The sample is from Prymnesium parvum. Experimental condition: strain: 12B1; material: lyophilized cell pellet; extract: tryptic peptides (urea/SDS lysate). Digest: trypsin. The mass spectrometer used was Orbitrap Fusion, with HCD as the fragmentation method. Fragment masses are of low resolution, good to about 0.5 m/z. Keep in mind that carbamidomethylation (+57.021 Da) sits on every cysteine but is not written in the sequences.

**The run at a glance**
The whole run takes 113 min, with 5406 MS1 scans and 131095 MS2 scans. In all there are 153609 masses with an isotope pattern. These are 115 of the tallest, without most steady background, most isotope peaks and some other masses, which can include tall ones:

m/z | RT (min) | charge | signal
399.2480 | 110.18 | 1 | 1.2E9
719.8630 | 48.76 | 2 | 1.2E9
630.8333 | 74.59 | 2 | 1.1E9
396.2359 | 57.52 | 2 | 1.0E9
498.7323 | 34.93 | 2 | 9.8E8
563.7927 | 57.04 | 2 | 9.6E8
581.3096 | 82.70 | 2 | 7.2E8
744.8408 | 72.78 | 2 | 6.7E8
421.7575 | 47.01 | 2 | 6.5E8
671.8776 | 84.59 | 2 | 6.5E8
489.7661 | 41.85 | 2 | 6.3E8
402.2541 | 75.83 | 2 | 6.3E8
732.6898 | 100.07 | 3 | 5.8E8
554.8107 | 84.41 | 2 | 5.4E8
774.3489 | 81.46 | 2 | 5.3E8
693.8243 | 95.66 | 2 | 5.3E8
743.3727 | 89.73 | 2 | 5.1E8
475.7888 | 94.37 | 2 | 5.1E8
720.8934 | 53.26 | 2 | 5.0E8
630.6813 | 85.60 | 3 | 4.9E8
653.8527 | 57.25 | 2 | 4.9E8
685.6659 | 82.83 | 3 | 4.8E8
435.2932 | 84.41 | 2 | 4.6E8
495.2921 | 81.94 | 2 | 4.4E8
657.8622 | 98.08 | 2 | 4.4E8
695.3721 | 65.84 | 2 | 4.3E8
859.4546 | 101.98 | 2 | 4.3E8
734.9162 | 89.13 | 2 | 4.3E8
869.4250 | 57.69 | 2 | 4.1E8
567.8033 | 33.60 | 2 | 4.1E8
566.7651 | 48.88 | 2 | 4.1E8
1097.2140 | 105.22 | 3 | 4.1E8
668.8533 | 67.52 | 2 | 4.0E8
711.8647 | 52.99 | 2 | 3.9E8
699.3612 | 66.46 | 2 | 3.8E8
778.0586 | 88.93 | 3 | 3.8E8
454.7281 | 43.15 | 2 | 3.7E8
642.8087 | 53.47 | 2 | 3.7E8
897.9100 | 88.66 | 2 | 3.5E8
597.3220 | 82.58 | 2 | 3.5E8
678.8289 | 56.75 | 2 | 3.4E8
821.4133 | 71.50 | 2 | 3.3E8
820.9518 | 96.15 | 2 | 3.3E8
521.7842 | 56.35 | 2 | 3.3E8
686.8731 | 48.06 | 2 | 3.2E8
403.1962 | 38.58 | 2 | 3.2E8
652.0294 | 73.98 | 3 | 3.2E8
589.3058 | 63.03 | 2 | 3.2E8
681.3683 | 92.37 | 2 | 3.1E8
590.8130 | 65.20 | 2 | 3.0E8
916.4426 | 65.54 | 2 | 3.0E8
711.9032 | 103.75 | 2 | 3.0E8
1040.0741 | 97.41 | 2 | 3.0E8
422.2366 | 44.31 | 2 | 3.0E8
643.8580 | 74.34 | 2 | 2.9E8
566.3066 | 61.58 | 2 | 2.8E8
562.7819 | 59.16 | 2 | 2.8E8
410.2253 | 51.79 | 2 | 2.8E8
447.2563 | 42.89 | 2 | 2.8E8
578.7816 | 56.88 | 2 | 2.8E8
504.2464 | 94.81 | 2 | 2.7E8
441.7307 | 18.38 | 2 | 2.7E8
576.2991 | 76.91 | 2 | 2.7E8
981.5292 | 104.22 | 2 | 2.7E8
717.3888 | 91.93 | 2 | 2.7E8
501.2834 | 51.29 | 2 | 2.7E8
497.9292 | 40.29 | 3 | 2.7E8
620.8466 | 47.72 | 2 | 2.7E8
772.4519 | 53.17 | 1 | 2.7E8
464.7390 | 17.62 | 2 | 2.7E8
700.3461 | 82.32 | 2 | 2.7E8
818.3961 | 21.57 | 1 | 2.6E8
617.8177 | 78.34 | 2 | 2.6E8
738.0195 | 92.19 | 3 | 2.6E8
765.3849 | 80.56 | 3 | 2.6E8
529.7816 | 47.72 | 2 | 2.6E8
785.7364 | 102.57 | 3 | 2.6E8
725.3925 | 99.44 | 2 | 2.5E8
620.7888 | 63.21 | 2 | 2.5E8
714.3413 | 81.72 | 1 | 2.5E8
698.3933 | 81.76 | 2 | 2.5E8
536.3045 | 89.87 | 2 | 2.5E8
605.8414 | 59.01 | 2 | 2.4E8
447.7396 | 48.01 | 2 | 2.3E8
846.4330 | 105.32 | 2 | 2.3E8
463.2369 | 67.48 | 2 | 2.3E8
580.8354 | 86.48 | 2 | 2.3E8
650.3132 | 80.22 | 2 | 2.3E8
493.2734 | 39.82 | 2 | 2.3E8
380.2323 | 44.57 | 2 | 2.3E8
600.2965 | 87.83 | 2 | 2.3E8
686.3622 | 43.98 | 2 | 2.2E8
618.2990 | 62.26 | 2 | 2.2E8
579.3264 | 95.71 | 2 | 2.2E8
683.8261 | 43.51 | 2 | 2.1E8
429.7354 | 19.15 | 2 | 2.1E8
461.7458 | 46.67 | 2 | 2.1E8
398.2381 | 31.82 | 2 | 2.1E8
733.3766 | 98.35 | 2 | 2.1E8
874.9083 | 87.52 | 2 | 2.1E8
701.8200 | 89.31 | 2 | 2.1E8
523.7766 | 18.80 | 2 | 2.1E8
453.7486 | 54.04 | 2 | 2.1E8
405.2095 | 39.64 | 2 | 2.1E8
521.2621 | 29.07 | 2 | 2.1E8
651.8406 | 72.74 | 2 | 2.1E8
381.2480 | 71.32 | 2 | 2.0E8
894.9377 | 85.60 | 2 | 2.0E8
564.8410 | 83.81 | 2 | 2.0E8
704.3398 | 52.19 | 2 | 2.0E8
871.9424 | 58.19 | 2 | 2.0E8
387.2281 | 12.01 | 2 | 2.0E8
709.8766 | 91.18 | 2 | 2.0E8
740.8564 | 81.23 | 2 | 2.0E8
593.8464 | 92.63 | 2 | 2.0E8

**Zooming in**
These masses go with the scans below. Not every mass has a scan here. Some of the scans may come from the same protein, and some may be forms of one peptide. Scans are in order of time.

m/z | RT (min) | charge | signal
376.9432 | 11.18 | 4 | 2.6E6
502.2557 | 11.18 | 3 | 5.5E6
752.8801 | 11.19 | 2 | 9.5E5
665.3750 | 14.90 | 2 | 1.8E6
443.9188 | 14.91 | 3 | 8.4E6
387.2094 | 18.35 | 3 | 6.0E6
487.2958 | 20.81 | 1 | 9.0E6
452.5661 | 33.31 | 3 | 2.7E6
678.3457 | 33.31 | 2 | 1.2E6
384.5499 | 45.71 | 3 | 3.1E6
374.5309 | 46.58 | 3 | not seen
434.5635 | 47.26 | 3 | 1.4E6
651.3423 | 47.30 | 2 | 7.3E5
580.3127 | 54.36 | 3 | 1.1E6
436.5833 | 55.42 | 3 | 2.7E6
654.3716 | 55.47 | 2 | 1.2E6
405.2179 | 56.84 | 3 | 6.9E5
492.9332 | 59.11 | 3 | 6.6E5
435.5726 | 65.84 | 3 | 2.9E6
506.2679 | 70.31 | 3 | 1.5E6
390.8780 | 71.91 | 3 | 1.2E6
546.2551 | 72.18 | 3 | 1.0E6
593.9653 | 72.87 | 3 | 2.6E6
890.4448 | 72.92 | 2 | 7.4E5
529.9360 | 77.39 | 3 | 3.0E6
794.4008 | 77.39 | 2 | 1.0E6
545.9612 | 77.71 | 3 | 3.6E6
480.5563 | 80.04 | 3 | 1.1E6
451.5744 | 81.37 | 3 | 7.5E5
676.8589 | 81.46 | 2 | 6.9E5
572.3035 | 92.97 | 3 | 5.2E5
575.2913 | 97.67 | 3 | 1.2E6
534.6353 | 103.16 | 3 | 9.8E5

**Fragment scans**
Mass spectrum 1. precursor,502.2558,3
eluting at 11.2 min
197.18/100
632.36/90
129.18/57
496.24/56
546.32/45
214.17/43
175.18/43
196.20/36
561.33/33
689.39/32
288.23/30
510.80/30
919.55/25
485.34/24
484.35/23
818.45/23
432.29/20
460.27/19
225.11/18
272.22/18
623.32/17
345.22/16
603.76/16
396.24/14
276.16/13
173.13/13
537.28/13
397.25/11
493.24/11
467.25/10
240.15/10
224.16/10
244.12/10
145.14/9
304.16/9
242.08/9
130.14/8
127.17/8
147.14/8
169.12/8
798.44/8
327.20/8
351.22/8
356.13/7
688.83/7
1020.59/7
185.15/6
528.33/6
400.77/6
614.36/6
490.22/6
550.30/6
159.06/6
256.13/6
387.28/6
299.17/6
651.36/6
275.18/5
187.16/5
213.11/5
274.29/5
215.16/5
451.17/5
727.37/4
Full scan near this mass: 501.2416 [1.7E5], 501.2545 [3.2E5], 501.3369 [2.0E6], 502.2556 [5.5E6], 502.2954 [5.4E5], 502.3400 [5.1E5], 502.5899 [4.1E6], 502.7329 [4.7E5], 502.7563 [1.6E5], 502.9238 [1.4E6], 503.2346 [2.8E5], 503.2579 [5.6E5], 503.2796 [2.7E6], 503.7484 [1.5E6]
Candidate peptides: {"QIGDATTEKEKER": "confident, 99%"}
Assigned peaks:
- y1, 175.18
- a2, 214.17
- b2-H2O, 224.16
- b2-NH3, 225.11
- b2, 242.08
- b3, 299.17
- y2, 304.16
- y5^2, 345.22
- b4-H2O, 396.24
- y3, 432.29
- y7^2, 460.27
- b5-H2O, 467.25
- b5, 485.34
- p-H2O^3, 496.24
- y8^2, 510.80
- b10-H2O^2, 528.33
- b10^2 or y9-H2O^2, 537.28
- y9^2, 546.32
- y4, 561.33
- y10^2, 603.76
- y11-H2O^2, 623.32
- y11^2, 632.36
- y12^2, 688.83
- y5, 689.39
- b8-H2O, 798.44
- y6, 818.45
- y7, 919.55
- y8, 1020.59

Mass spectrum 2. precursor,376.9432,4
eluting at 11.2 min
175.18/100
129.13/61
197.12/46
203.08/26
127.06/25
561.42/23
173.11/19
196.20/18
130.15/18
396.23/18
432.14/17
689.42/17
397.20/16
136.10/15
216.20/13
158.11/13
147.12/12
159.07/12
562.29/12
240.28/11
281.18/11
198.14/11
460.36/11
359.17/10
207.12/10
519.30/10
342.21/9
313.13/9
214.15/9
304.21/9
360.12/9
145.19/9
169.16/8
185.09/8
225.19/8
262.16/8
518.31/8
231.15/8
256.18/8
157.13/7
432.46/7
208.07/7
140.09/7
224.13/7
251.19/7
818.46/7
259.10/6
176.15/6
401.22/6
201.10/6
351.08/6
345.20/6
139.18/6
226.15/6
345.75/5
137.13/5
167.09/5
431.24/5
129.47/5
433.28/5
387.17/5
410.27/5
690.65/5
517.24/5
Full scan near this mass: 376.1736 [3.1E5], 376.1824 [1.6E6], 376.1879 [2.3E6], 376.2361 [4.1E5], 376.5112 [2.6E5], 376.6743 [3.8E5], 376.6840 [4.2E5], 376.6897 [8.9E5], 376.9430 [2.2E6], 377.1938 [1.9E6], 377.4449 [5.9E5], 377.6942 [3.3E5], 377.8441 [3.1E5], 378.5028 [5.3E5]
The same neutral mass as scan 1, at another charge and at about the same time. Recurring here: scan 1's y1, y2, y3, y4, y5, y6 and y7^2.
Candidate peptides: {"QIGDATTEKEKER": "confident, 99%"}
Assigned peaks:
- y1-H2O, 157.13
- y1-NH3, 158.11
- y1, 175.18
- a2, 214.15
- b2-H2O, 224.13
- b2-NH3, 225.19
- b3-H2O or y4^2, 281.18
- y2, 304.21
- b4-H2O, 396.23
- y3, 432.14
- y7^2, 460.36
- y4, 561.42
- y5, 689.42
- y6, 818.46

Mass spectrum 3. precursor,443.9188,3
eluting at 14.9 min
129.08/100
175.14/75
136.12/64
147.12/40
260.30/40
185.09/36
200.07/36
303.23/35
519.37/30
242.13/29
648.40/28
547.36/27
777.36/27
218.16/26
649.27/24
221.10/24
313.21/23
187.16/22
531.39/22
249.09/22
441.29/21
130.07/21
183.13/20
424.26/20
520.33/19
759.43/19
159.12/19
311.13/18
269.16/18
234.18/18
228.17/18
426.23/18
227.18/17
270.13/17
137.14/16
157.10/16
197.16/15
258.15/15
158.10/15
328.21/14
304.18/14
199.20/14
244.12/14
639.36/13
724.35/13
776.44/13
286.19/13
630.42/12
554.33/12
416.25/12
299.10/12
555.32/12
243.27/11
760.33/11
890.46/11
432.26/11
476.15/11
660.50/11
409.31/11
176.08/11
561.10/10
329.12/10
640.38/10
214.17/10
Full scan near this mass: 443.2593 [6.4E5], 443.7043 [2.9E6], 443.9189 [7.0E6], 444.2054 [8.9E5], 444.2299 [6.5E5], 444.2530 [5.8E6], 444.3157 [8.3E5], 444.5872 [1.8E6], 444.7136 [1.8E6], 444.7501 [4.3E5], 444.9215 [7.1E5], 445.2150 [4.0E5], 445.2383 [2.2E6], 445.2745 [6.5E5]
Candidate peptides: {"KAQLLQESEKR": "confident, 99%"}
Assigned peaks:
- y1-H2O, 157.10
- y1, 175.14
- b2-NH3, 183.13
- b2, 200.07
- y4^2, 260.30
- y2-NH3, 286.19
- y2, 303.23
- b3, 328.21
- b4-NH3, 424.26
- y3, 432.26
- b4, 441.29
- y4, 519.37
- b5, 554.33
- y5, 648.40
- y6, 776.44

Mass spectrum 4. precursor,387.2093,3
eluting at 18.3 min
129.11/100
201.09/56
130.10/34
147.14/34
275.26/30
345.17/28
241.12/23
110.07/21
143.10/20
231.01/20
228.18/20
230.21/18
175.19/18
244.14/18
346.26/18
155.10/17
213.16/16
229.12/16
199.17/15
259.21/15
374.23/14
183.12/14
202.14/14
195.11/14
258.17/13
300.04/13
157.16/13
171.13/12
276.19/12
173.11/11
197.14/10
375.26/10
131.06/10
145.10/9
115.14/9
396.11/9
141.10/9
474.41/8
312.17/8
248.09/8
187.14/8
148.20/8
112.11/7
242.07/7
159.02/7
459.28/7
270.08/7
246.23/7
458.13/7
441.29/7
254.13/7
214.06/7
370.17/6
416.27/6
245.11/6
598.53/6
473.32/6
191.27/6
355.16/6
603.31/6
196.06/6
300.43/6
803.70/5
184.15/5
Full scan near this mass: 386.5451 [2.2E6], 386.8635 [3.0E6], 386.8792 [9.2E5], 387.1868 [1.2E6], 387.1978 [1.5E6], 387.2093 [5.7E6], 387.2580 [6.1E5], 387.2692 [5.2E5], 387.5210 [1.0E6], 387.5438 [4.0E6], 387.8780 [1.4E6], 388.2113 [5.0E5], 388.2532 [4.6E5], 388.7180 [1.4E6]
Candidate peptides: no confident match

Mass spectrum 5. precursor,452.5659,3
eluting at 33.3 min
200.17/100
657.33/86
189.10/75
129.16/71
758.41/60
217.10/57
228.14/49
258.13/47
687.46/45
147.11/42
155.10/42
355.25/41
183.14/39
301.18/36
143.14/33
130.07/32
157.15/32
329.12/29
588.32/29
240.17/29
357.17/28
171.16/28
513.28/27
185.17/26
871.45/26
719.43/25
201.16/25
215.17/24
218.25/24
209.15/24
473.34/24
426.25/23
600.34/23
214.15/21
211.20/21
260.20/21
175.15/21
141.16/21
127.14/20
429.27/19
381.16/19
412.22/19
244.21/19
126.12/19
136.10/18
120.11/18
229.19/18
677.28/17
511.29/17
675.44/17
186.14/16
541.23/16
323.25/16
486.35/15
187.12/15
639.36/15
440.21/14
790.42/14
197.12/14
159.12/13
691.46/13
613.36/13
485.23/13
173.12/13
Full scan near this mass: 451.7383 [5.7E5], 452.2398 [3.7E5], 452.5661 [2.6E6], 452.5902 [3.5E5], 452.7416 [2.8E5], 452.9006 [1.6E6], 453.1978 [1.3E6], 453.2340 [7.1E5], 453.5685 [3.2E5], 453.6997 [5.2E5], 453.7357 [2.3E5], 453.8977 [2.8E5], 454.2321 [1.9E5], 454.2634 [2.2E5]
Candidate peptides: {"NLEQLTGSSAHAK": "confident, 99%"}
Assigned peaks:
- y1-H2O, 129.16
- y1, 147.11
- a2 or y2-H2O, 200.17
- b2, 228.14
- y7^2 or a3, 329.12
- y3, 355.25
- b3, 357.17
- y4, 426.25
- b4, 485.23
- y5, 513.28
- y6, 600.34
- y7, 657.33
- y8, 758.41
- y9, 871.45

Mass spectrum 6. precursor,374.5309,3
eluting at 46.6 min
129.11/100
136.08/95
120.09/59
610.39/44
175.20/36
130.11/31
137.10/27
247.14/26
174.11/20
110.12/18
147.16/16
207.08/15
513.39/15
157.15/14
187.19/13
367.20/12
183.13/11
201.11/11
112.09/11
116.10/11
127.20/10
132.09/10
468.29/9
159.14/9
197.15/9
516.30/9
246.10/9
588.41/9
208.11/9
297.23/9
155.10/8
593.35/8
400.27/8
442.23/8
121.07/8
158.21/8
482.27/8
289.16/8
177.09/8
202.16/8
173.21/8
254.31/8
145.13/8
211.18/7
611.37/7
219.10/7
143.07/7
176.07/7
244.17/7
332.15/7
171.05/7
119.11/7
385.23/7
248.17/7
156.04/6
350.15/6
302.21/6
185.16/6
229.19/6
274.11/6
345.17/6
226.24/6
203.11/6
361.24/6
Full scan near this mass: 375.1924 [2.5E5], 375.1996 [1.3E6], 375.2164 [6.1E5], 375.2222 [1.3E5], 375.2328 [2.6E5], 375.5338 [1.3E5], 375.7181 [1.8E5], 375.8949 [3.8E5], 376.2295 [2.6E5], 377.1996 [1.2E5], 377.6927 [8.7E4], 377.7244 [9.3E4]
Candidate peptides: {"WAHDLGPVAR": "probable, 90%"}
Assigned peaks:
- immonium H, 110.12
- y1-H2O, 157.15
- immonium W, 159.14
- y1, 175.20
- y2, 246.10
- y3, 345.17
- a3, 367.20
- y4, 442.23
- y9^2, 468.29

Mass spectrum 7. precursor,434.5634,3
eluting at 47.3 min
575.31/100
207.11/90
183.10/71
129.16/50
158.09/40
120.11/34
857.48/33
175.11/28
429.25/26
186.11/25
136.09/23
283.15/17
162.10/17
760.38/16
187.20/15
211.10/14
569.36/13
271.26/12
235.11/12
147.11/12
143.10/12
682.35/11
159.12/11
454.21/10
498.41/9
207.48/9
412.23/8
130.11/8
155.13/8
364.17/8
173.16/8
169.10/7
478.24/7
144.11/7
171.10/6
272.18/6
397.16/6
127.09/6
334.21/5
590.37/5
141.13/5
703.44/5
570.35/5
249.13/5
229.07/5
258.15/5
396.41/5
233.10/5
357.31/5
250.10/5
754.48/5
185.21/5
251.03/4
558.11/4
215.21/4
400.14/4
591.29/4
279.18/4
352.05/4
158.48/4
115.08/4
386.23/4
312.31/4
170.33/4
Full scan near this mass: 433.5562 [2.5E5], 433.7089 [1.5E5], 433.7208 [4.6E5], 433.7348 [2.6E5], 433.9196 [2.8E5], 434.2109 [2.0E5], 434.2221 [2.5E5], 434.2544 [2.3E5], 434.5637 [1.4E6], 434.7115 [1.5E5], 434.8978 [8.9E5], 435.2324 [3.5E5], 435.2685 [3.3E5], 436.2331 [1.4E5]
Candidate peptides: {"SFPIPGKPTSDR": "confident, 99%"}
Assigned peaks:
- immonium F, 120.11
- y1-NH3, 158.09
- y1, 175.11
- a2, 207.11
- b2, 235.11
- b7^2, 364.17
- y8^2, 429.25
- b9-H2O^2, 454.21
- y4, 478.24
- y5, 575.31
- y6, 703.44
- y7, 760.38
- y8, 857.48

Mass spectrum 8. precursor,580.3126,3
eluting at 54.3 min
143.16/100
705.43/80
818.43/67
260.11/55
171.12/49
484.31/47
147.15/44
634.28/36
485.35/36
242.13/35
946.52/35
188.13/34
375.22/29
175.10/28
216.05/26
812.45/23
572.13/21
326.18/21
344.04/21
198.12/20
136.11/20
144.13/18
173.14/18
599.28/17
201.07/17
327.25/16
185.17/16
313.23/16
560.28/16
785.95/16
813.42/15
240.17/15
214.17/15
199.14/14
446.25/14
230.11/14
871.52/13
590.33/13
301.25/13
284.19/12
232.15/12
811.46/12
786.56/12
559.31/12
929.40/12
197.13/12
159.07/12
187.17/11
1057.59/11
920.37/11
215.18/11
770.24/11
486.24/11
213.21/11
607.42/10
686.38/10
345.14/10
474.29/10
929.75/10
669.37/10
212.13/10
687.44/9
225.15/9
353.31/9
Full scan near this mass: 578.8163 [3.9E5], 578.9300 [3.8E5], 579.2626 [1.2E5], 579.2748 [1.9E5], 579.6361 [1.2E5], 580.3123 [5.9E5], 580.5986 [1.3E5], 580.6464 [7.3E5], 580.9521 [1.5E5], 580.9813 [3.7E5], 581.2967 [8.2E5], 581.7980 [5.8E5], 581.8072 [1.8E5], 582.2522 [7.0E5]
Candidate peptides: not identified

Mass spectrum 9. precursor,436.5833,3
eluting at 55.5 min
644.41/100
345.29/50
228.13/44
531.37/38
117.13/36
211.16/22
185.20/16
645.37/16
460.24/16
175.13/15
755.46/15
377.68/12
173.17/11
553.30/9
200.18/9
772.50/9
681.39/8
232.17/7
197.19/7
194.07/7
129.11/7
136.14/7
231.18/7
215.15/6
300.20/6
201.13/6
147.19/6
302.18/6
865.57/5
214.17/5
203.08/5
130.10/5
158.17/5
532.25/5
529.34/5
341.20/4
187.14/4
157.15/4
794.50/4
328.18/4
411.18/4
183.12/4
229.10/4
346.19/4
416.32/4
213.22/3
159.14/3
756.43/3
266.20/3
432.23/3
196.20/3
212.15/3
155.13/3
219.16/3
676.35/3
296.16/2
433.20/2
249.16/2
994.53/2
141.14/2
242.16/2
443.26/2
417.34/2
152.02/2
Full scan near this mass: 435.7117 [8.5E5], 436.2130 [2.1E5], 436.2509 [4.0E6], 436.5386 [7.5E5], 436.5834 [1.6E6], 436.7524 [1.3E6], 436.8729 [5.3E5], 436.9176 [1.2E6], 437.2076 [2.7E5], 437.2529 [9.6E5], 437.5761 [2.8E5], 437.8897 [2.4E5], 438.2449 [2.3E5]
Candidate peptides: {"VLTEALQHQLR": "probable, 90%"}
Assigned peaks:
- y1-H2O, 157.15
- y1, 175.13
- a2, 185.20
- b2, 213.22
- y5^3, 228.13
- b3-H2O, 296.16
- y5^2, 341.20
- y3, 416.32
- b4, 443.26
- y4, 553.30
- y5, 681.39
- b7, 755.46
- b7 M+1, 756.43
- y6, 794.50
- y7, 865.57
- y8, 994.53

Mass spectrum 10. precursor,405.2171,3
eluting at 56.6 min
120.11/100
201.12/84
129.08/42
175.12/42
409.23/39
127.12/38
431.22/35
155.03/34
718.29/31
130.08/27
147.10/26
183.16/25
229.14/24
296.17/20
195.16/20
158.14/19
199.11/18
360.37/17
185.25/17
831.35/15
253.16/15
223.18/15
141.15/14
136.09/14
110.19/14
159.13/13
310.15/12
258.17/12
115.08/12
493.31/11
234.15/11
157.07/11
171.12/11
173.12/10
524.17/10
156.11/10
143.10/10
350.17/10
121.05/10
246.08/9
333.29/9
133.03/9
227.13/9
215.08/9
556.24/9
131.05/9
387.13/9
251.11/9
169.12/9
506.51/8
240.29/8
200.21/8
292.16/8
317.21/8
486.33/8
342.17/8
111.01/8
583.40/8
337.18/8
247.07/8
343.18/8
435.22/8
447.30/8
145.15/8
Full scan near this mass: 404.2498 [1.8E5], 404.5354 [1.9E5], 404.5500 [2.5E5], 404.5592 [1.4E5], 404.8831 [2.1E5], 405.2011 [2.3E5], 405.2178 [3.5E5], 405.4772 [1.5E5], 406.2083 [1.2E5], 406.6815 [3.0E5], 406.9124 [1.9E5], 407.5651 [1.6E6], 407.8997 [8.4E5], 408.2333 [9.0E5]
Candidate peptides: {"HGTLFNIAQGR": "confident, 99%"}
Assigned peaks:
- immonium F, 120.11
- y1-NH3, 158.14
- y1, 175.12
- b2, 195.16
- b3, 296.17
- y3-H2O, 342.17
- b4, 409.23
- y4, 431.22
- b5, 556.24

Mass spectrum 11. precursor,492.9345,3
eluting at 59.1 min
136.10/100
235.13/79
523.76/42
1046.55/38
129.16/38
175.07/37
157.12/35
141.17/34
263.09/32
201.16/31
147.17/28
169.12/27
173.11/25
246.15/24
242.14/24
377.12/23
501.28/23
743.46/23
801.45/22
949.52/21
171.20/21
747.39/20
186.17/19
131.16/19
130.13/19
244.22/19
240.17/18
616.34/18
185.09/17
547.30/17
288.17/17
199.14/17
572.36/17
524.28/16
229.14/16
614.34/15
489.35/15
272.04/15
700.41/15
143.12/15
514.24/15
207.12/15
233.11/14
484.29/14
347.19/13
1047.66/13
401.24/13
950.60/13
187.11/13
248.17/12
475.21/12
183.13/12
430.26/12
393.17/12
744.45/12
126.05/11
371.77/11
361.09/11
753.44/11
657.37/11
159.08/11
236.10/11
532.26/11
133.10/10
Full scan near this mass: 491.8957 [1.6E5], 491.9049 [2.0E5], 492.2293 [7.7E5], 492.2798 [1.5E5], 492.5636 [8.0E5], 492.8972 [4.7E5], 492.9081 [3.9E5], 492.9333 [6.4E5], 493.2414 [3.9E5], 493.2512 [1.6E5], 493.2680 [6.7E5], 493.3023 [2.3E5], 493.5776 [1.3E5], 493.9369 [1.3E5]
Candidate peptides: {"VYAPPPVHDALAAR": "confident, 99%"}
Assigned peaks:
- immonium Y, 136.10
- y1-H2O, 157.12
- y3^2, 159.08
- y1, 175.07
- y2-NH3, 229.14
- a2, 235.13
- y2, 246.15
- b2, 263.09
- y7^2, 377.12
- y4, 430.26
- y9^2, 475.21
- y5-NH3, 484.29
- y5, 501.28
- y10^2, 523.76
- y11^2, 572.36
- y6, 616.34
- y7, 753.44
- y9, 949.52
- y9 M+1, 950.60
- y10, 1046.55
- y10 M+1, 1047.66

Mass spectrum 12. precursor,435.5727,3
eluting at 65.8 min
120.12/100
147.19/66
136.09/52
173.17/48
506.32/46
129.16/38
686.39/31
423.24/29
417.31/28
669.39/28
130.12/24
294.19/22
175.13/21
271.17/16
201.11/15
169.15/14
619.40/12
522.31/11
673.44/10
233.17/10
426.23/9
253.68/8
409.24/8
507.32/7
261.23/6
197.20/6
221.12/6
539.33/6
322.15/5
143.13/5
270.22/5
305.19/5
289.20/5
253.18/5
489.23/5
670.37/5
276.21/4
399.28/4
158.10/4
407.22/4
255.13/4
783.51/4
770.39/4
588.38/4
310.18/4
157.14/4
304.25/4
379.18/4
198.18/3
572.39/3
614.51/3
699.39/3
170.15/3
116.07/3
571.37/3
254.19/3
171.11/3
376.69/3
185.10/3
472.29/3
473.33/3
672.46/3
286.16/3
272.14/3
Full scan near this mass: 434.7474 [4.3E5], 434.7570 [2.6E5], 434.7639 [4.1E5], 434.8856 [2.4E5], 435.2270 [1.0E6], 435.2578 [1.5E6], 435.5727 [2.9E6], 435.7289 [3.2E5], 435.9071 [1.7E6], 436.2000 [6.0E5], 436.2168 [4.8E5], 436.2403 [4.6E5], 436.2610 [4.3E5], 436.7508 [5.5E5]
Candidate peptides: {"FIRPGDPVTFR": "confident, 99%"}
Assigned peaks:
- immonium F, 120.12
- y1-H2O, 157.14
- y1-NH3, 158.10
- y1, 175.13
- a2, 233.17
- b2, 261.23
- b5^2, 286.16
- y2-H2O, 304.25
- y2-NH3, 305.19
- y5^2, 310.18
- y2, 322.15
- b3-H2O, 399.28
- b3, 417.31
- y3, 423.24
- y4, 522.31
- b5, 571.37
- y5, 619.40
- b6-NH3, 669.39
- b6-NH3 M+1, 670.37
- b6, 686.39
- b7, 783.51

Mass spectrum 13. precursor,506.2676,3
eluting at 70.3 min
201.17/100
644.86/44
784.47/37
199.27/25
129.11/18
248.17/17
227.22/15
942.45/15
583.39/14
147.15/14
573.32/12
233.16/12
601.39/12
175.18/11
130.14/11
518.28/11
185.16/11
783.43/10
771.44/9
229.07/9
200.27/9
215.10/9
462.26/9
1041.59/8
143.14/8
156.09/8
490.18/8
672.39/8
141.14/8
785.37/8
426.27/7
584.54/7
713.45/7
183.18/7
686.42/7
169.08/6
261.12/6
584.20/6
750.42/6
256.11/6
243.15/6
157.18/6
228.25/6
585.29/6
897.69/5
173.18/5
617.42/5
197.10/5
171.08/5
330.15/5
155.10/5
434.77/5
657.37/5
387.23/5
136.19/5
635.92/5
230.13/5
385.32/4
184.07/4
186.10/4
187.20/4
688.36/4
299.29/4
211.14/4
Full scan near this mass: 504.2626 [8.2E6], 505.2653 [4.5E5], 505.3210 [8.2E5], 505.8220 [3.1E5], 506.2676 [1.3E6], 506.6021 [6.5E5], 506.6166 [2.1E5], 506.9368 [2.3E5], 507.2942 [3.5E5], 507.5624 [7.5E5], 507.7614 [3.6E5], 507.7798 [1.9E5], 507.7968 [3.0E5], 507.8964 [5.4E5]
Candidate peptides: {"DITDRLDAVGNVTK": "confident, 99%"}
Assigned peaks:
- y1-H2O, 129.11
- y1, 147.15
- a2, 201.17
- b2-H2O, 211.14
- b2, 229.07
- y2, 248.17
- b3, 330.15
- y5, 518.28
- a5, 573.32
- b5, 601.39
- y6, 617.42
- y12^2, 644.86
- y7, 688.36

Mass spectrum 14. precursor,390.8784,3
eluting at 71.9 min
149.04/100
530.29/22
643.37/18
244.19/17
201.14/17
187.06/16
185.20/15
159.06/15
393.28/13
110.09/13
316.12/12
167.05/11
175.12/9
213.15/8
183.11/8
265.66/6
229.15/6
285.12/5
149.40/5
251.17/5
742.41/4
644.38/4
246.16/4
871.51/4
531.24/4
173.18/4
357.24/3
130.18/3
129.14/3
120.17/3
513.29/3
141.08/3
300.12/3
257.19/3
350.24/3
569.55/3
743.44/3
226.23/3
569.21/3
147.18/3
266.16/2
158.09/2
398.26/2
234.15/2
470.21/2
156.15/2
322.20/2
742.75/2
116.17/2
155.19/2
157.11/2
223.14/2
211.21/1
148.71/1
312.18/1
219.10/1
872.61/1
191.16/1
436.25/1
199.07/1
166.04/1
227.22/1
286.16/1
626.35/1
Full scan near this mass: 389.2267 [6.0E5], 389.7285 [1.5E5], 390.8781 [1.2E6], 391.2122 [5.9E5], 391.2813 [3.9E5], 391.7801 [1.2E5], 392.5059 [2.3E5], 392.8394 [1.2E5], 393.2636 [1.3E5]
Candidate peptides: {"LDAEVLHFAR": "confident, 99%"}
Assigned peaks:
- immonium H, 110.09
- immonium F, 120.17
- y1-NH3, 158.09
- y1, 175.12
- a2, 201.14
- y2, 246.16
- y4^2, 265.66
- b3, 300.12
- y3, 393.28
- y4-NH3, 513.29
- y4, 530.29
- y4 M+1, 531.24
- y5, 643.37
- y5 M+1, 644.38
- y6, 742.41
- y7, 871.51
- y7 M+1, 872.61

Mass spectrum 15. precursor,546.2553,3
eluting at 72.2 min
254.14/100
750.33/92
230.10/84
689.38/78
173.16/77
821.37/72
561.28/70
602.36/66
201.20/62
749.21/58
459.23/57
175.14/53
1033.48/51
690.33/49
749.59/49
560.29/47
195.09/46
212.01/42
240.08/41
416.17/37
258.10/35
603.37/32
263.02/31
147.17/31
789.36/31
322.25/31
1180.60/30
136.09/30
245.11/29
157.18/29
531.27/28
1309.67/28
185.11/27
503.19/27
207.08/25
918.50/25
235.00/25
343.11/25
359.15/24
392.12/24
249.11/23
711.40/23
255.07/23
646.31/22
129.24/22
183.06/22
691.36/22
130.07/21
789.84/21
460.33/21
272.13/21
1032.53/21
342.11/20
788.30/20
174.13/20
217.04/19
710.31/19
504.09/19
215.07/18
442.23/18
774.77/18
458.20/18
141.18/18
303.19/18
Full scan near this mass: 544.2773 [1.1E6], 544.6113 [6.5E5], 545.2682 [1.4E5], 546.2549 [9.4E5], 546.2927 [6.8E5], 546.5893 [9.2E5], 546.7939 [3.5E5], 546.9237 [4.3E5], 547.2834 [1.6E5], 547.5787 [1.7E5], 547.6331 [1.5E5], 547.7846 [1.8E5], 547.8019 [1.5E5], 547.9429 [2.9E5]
Candidate peptides: {"VTQEFDEVETHFR": "confident, 99%"}
Assigned peaks:
- y1-H2O, 157.18
- a2, 173.16
- y1, 175.14
- b2-H2O, 183.06
- b2, 201.20
- b5^2, 303.19
- y2, 322.25
- b7-H2O^2, 416.17
- y3-NH3, 442.23
- b4, 458.20
- y3, 459.23
- y3 M+1, 460.33
- y4, 560.29
- y5, 689.38
- y11-NH3^2 or y11-H2O^2, 710.31
- y6, 788.30
- y8, 1032.53

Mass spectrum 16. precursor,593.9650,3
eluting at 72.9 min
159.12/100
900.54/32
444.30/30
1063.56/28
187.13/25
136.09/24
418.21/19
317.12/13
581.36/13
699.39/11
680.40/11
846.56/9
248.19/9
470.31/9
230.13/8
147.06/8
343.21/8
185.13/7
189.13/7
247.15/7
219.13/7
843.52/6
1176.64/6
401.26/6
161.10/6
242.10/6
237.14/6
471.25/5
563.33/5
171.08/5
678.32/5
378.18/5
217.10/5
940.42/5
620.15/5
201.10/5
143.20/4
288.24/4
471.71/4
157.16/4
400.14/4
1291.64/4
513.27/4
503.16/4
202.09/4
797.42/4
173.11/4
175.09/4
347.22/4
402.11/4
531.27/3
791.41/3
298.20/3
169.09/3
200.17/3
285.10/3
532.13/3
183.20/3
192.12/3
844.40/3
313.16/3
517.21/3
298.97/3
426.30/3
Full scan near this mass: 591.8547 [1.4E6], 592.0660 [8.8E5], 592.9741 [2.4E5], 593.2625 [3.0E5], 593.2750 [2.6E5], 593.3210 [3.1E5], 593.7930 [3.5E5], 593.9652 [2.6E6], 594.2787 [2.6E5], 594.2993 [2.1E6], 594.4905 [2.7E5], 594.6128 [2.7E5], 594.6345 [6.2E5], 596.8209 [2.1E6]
Candidate peptides: {"SVTSNDLYGYVHPVTK": "confident, 99%"}
Assigned peaks:
- immonium Y, 136.09
- y1, 147.06
- a2, 159.12
- b2-H2O, 169.09
- b2, 187.13
- y2-H2O, 230.13
- y2, 248.19
- b3, 288.24
- y3, 347.22
- y4-H2O, 426.30
- y4, 444.30
- y5-H2O, 563.33
- y5, 581.36
- y6, 680.40
- b7-H2O, 699.39
- y14^2, 797.42
- y7, 843.52
- y7 M+1, 844.40
- y8, 900.54
- y9, 1063.56
- y10, 1176.64
- y11, 1291.64

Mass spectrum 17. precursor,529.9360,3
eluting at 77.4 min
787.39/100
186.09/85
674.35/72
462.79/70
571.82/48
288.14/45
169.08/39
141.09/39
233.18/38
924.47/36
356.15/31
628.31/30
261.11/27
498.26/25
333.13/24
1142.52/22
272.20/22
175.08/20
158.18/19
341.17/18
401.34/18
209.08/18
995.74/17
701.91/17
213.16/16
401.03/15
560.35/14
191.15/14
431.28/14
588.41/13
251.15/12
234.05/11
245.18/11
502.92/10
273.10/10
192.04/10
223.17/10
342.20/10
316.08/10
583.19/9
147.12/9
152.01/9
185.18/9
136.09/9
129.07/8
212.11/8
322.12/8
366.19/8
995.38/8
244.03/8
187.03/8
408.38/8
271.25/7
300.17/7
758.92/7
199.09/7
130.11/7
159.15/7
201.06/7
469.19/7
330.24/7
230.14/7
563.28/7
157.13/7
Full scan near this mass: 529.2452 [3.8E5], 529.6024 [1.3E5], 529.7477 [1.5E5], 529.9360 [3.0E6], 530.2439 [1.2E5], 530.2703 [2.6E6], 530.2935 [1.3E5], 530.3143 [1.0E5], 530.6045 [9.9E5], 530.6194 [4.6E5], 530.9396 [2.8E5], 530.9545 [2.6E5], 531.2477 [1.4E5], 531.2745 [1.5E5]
Candidate peptides: {"ANFLFAHLNEQQR": "confident, 99%"}
Assigned peaks:
- y2^2, 152.01
- y1-H2O, 157.13
- a2 or y1-NH3, 158.18
- b2-NH3, 169.08
- y1, 175.08
- b2, 186.09
- b3-NH3, 316.08
- b3, 333.13
- b7^2, 401.34
- y3, 431.28
- y7^2, 462.79
- y8^2, 498.26
- y4, 560.35
- y9^2, 571.82
- y10^2, 628.31
- y5, 674.35
- y11^2, 701.91
- y12^2, 758.92
- y6, 787.39
- y7, 924.47
- y8, 995.38
- y9, 1142.52

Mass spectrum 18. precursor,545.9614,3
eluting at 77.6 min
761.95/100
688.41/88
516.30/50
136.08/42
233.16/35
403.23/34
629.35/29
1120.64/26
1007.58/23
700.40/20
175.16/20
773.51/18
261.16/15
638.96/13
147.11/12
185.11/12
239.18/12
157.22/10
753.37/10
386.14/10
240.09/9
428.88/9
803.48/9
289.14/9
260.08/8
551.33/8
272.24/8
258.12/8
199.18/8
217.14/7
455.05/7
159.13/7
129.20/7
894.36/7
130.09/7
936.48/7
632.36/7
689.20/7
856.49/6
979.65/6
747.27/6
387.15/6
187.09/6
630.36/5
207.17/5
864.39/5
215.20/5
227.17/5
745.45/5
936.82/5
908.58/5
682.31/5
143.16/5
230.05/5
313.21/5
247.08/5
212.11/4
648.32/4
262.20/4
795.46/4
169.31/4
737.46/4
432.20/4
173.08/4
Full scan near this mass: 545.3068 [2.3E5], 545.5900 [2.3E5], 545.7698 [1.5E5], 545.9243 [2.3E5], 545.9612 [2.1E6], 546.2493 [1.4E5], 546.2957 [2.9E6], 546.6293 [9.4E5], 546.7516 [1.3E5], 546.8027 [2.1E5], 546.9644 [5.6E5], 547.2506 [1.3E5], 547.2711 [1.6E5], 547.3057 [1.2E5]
Candidate peptides: {"IFVRPCYALLNNR": "confident, 99%"}
Assigned peaks:
- immonium Y, 136.08
- y1-H2O, 157.22
- y1, 175.16
- a2, 233.16
- b2, 261.16
- y2-NH3, 272.24
- y2, 289.14
- y3-NH3, 386.14
- y3, 403.23
- y7^2, 432.20
- y4 or b4, 516.30
- y5, 629.35
- y5 M+1, 630.36
- y10^2, 638.96
- y11^2, 688.41
- y6, 700.40
- y12-NH3^2 or y12-H2O^2, 753.37
- y12^2, 761.95
- b6, 773.51
- b7, 936.48
- b8, 1007.58
- b9 or y9, 1120.64

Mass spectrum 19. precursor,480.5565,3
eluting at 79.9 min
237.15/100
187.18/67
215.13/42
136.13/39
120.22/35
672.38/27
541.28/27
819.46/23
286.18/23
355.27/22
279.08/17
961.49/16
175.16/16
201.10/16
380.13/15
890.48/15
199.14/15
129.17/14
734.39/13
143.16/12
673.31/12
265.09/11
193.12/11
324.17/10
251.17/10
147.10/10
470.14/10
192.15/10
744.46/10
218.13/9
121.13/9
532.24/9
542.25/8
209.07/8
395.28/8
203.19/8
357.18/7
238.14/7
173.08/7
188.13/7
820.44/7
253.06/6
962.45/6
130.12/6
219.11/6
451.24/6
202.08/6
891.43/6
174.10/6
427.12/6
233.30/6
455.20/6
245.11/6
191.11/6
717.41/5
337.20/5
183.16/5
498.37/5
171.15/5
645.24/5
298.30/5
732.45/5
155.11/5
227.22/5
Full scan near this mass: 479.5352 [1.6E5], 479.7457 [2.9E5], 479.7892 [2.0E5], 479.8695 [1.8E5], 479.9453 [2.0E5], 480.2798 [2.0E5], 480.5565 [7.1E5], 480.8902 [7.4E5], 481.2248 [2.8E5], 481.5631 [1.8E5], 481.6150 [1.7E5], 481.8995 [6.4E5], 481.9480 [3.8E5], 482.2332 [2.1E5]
Candidate peptides: {"TYDVAAFMADHAK": "confident, 99%"}
Assigned peaks:
- immonium F, 120.22
- y1-H2O, 129.17
- immonium Y, 136.13
- y1, 147.10
- y2-NH3, 201.10
- y2, 218.13
- a2, 237.15
- b2, 265.09
- y3, 355.27
- b3, 380.13
- a4, 451.24
- y4, 470.14
- b5-H2O, 532.24
- y5, 541.28
- y5 M+1, 542.25
- y6, 672.38
- y6 M+1, 673.31
- y7, 819.46
- y7 M+1, 820.44
- y8, 890.48
- y8 M+1, 891.43
- y9, 961.49
- y9 M+1, 962.45

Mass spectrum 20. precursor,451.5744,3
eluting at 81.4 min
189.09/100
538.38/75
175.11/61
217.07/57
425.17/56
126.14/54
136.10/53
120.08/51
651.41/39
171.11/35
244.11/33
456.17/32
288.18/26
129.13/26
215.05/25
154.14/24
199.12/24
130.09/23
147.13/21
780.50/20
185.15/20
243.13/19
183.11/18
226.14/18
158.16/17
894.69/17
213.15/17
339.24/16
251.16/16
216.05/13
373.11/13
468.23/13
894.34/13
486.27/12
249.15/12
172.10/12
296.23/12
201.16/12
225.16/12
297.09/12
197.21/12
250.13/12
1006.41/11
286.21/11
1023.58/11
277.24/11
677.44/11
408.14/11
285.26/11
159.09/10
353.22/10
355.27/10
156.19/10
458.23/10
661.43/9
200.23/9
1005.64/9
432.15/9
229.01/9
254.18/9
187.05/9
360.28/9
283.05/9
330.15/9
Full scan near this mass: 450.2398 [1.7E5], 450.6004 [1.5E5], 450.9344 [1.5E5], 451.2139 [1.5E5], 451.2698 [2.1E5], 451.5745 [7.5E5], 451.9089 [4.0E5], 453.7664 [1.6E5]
Candidate peptides: {"SELENEILHIR": "confident, 99%"}
Assigned peaks:
- y1, 175.11
- a2, 189.09
- y3^2, 213.15
- b2, 217.07
- y2, 288.18
- b3, 330.15
- b7^2 or y3-NH3, 408.14
- y3, 425.17
- y4, 538.38
- y5, 651.41
- y6, 780.50
- y8, 1023.58

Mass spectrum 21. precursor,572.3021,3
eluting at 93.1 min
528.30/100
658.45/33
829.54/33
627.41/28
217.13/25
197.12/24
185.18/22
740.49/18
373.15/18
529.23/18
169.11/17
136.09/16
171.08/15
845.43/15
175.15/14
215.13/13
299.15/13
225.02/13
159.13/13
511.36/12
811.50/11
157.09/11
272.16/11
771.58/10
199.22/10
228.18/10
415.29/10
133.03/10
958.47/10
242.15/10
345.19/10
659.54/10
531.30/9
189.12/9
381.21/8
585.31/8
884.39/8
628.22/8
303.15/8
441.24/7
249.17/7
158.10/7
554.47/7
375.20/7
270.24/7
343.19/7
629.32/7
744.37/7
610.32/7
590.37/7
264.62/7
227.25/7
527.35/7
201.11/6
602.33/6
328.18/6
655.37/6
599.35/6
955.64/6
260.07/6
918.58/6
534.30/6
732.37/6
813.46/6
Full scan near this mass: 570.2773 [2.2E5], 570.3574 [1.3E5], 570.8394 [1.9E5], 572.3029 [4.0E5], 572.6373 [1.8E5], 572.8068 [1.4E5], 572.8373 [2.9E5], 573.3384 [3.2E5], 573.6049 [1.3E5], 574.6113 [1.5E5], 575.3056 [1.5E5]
Candidate peptides: {"FGVLNAAACAIVPQQR": "confident, 99%"}
Assigned peaks:
- y1-H2O, 157.09
- y1, 175.15
- y2, 303.15
- y4, 528.30
- y4 M+1, 529.23
- b5, 531.30
- b6-NH3 or b12-H2O^2, 585.31
- b6, 602.33
- y5-NH3, 610.32
- y5, 627.41
- y5 M+1, 628.22
- b7-H2O, 655.37
- y6, 740.49
- b8, 744.37
- y7, 811.50
- b10-NH3, 958.47

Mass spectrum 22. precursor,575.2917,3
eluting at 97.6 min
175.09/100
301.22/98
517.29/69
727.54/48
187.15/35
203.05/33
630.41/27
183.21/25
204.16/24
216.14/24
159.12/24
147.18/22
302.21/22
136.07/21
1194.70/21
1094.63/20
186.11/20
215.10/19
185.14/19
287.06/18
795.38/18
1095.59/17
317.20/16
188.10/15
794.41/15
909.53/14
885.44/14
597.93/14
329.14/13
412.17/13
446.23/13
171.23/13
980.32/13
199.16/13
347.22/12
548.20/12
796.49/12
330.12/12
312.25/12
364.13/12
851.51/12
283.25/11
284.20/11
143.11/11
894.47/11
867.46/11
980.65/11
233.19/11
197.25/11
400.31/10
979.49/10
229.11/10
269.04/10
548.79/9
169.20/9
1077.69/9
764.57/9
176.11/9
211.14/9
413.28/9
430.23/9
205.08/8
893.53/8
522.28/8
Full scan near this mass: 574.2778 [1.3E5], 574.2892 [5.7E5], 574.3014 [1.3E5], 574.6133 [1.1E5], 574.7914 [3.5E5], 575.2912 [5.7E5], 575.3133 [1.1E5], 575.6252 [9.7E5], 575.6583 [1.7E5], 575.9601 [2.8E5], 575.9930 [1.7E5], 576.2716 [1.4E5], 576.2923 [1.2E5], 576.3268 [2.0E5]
Candidate peptides: {"MANTLVDAIDHLEPGK": "confident, 99%"}
Assigned peaks:
- y1, 147.18
- a2, 175.09
- b2-H2O, 185.14
- y2-NH3, 187.15
- b2, 203.05
- y2, 204.16
- y3-H2O, 283.25
- y3, 301.22
- b3, 317.20
- y4, 430.23
- b6, 630.41
- y7, 795.38
- y9, 979.49
- y10, 1094.63
- y10 M+1, 1095.59

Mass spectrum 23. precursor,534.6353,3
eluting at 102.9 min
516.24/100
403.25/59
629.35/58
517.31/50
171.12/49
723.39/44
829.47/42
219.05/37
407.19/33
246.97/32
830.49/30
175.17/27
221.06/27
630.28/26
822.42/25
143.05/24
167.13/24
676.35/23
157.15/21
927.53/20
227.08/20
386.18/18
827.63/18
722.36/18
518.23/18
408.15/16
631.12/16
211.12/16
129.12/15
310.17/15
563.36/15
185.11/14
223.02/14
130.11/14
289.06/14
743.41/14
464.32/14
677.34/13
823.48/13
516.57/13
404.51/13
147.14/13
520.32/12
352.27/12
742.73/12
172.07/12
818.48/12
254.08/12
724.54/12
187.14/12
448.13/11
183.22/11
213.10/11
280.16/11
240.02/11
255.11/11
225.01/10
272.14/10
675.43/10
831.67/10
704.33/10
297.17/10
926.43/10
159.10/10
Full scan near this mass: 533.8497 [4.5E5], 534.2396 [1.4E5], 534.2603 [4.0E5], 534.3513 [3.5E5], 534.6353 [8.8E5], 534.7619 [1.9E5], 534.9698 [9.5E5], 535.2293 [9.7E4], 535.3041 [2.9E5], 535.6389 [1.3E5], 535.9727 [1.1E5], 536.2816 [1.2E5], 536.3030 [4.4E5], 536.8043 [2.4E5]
Candidate peptides: {"VGPPPDLPSLLLNNR": "confident, 99%"}
Assigned peaks:
- a2, 129.12
- b2 or y1-H2O, 157.15
- y1, 175.17
- b3, 254.08
- y2-NH3, 272.14
- y2, 289.06
- y3-NH3, 386.18
- y3, 403.25
- y4, 516.24
- y9^2, 520.32
- b6, 563.36
- y5, 629.35
- y5 M+1, 630.28
- b7, 676.35
- y13^2, 723.39
- y7, 829.47

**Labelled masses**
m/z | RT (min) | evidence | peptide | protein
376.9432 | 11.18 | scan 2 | QIGDATTEKEKER | Crinkler (CRN) family protein (A0AB34IUX1)
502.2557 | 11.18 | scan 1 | QIGDATTEKEKER | Crinkler (CRN) family protein (A0AB34IUX1)
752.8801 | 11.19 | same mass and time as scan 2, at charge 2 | QIGDATTEKEKER | Crinkler (CRN) family protein (A0AB34IUX1)
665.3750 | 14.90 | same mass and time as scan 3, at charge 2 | KAQLLQESEKR | Crinkler (CRN) family protein (A0AB34IUX1)
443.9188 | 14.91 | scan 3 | KAQLLQESEKR | Crinkler (CRN) family protein (A0AB34IUX1)
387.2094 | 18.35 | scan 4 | unknown | -
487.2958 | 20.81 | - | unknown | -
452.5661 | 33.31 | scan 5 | NLEQLTGSSAHAK | Uncharacterized protein (A0AB34IFI7)
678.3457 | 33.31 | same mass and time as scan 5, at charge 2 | NLEQLTGSSAHAK | Uncharacterized protein (A0AB34IFI7)
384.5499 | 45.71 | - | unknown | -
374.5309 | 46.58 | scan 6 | WAHDLGPVAR | Crinkler (CRN) family protein (A0AB34IUX1)
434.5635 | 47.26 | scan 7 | SFPIPGKPTSDR | Uncharacterized protein (A0AB34IFI7)
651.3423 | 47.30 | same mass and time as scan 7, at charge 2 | SFPIPGKPTSDR | Uncharacterized protein (A0AB34IFI7)
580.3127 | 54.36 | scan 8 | unknown | -
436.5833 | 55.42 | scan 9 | VLTEALQHQLR | Uncharacterized protein (A0AB34J6F8)
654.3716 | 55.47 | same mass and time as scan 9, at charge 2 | VLTEALQHQLR | Uncharacterized protein (A0AB34J6F8)
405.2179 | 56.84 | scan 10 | HGTLFNIAQGR | cGMP-dependent protein kinase (A0AB34IWC7)
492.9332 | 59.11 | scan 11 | VYAPPPVHDALAAR | DAAF9 N-terminal domain-containing protein (A0AB34IJ00)
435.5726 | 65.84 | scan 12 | FIRPGDPVTFR | Uncharacterized protein (A0AB34IFI7)
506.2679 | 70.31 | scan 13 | DITDRLDAVGNVTK | H(+)-exporting diphosphatase (A0AB34JM15)
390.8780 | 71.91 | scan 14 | LDAEVLHFAR | LAA1-like C-terminal TPR repeats domain-containing protein (A0AB34JHT4)
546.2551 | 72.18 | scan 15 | VTQEFDEVETHFR | CHAT domain-containing protein (A0AB34J4N6)
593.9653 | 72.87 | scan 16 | SVTSNDLYGYVHPVTK | Uncharacterized protein (A0AB34K876)
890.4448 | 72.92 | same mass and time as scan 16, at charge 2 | SVTSNDLYGYVHPVTK | Uncharacterized protein (A0AB34K876)
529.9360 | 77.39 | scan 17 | ANFLFAHLNEQQR | protein-serine/threonine phosphatase (A0AB34K651)
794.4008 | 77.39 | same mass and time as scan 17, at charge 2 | ANFLFAHLNEQQR | protein-serine/threonine phosphatase (A0AB34K651)
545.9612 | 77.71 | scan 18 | IFVRPCYALLNNR | a variant or close relative of Crinkler (CRN) family protein (A0AB34IUX1)
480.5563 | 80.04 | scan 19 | TYDVAAFMADHAK | Uncharacterized protein (A0AB34K876)
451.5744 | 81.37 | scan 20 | SELENEILHIR | C2 domain-containing protein (A0AB34IU58)
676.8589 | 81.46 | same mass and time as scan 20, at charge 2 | SELENEILHIR | C2 domain-containing protein (A0AB34IU58)
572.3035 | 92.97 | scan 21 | FGVLNAAACAIVPQQR | LAA1-like C-terminal TPR repeats domain-containing protein (A0AB34JHT4)
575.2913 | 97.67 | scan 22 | MANTLVDAIDHLEPGK | Uncharacterized protein (A0AB34IFI7)
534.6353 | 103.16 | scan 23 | VGPPPDLPSLLLNNR | ATP-dependent Clp protease proteolytic subunit (A0AB34JVQ2)

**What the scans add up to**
- Scans 1, 2, 3, 6 and 18: 4 peptides of Crinkler (CRN) family protein (AB1Y20_007406, A0AB34IUX1) or of its close relatives.
- Scans 5, 7, 12 and 22: 4 peptides of Uncharacterized protein (AB1Y20_013583, A0AB34IFI7). These scans cover residues 2547-2559, 3677-3688, 4020-4035 and 5056-5066 of its 5756 residues.
- Scans 14 and 21: 2 peptides of LAA1-like C-terminal TPR repeats domain-containing protein (AB1Y20_022238, A0AB34JHT4). These scans cover residues 1032-1057 of its 1994 residues.
- Scans 16 and 19: 2 peptides of Uncharacterized protein (AB1Y20_001598, A0AB34K876). These scans cover residues 802-814 and 2175-2190 of its 4575 residues.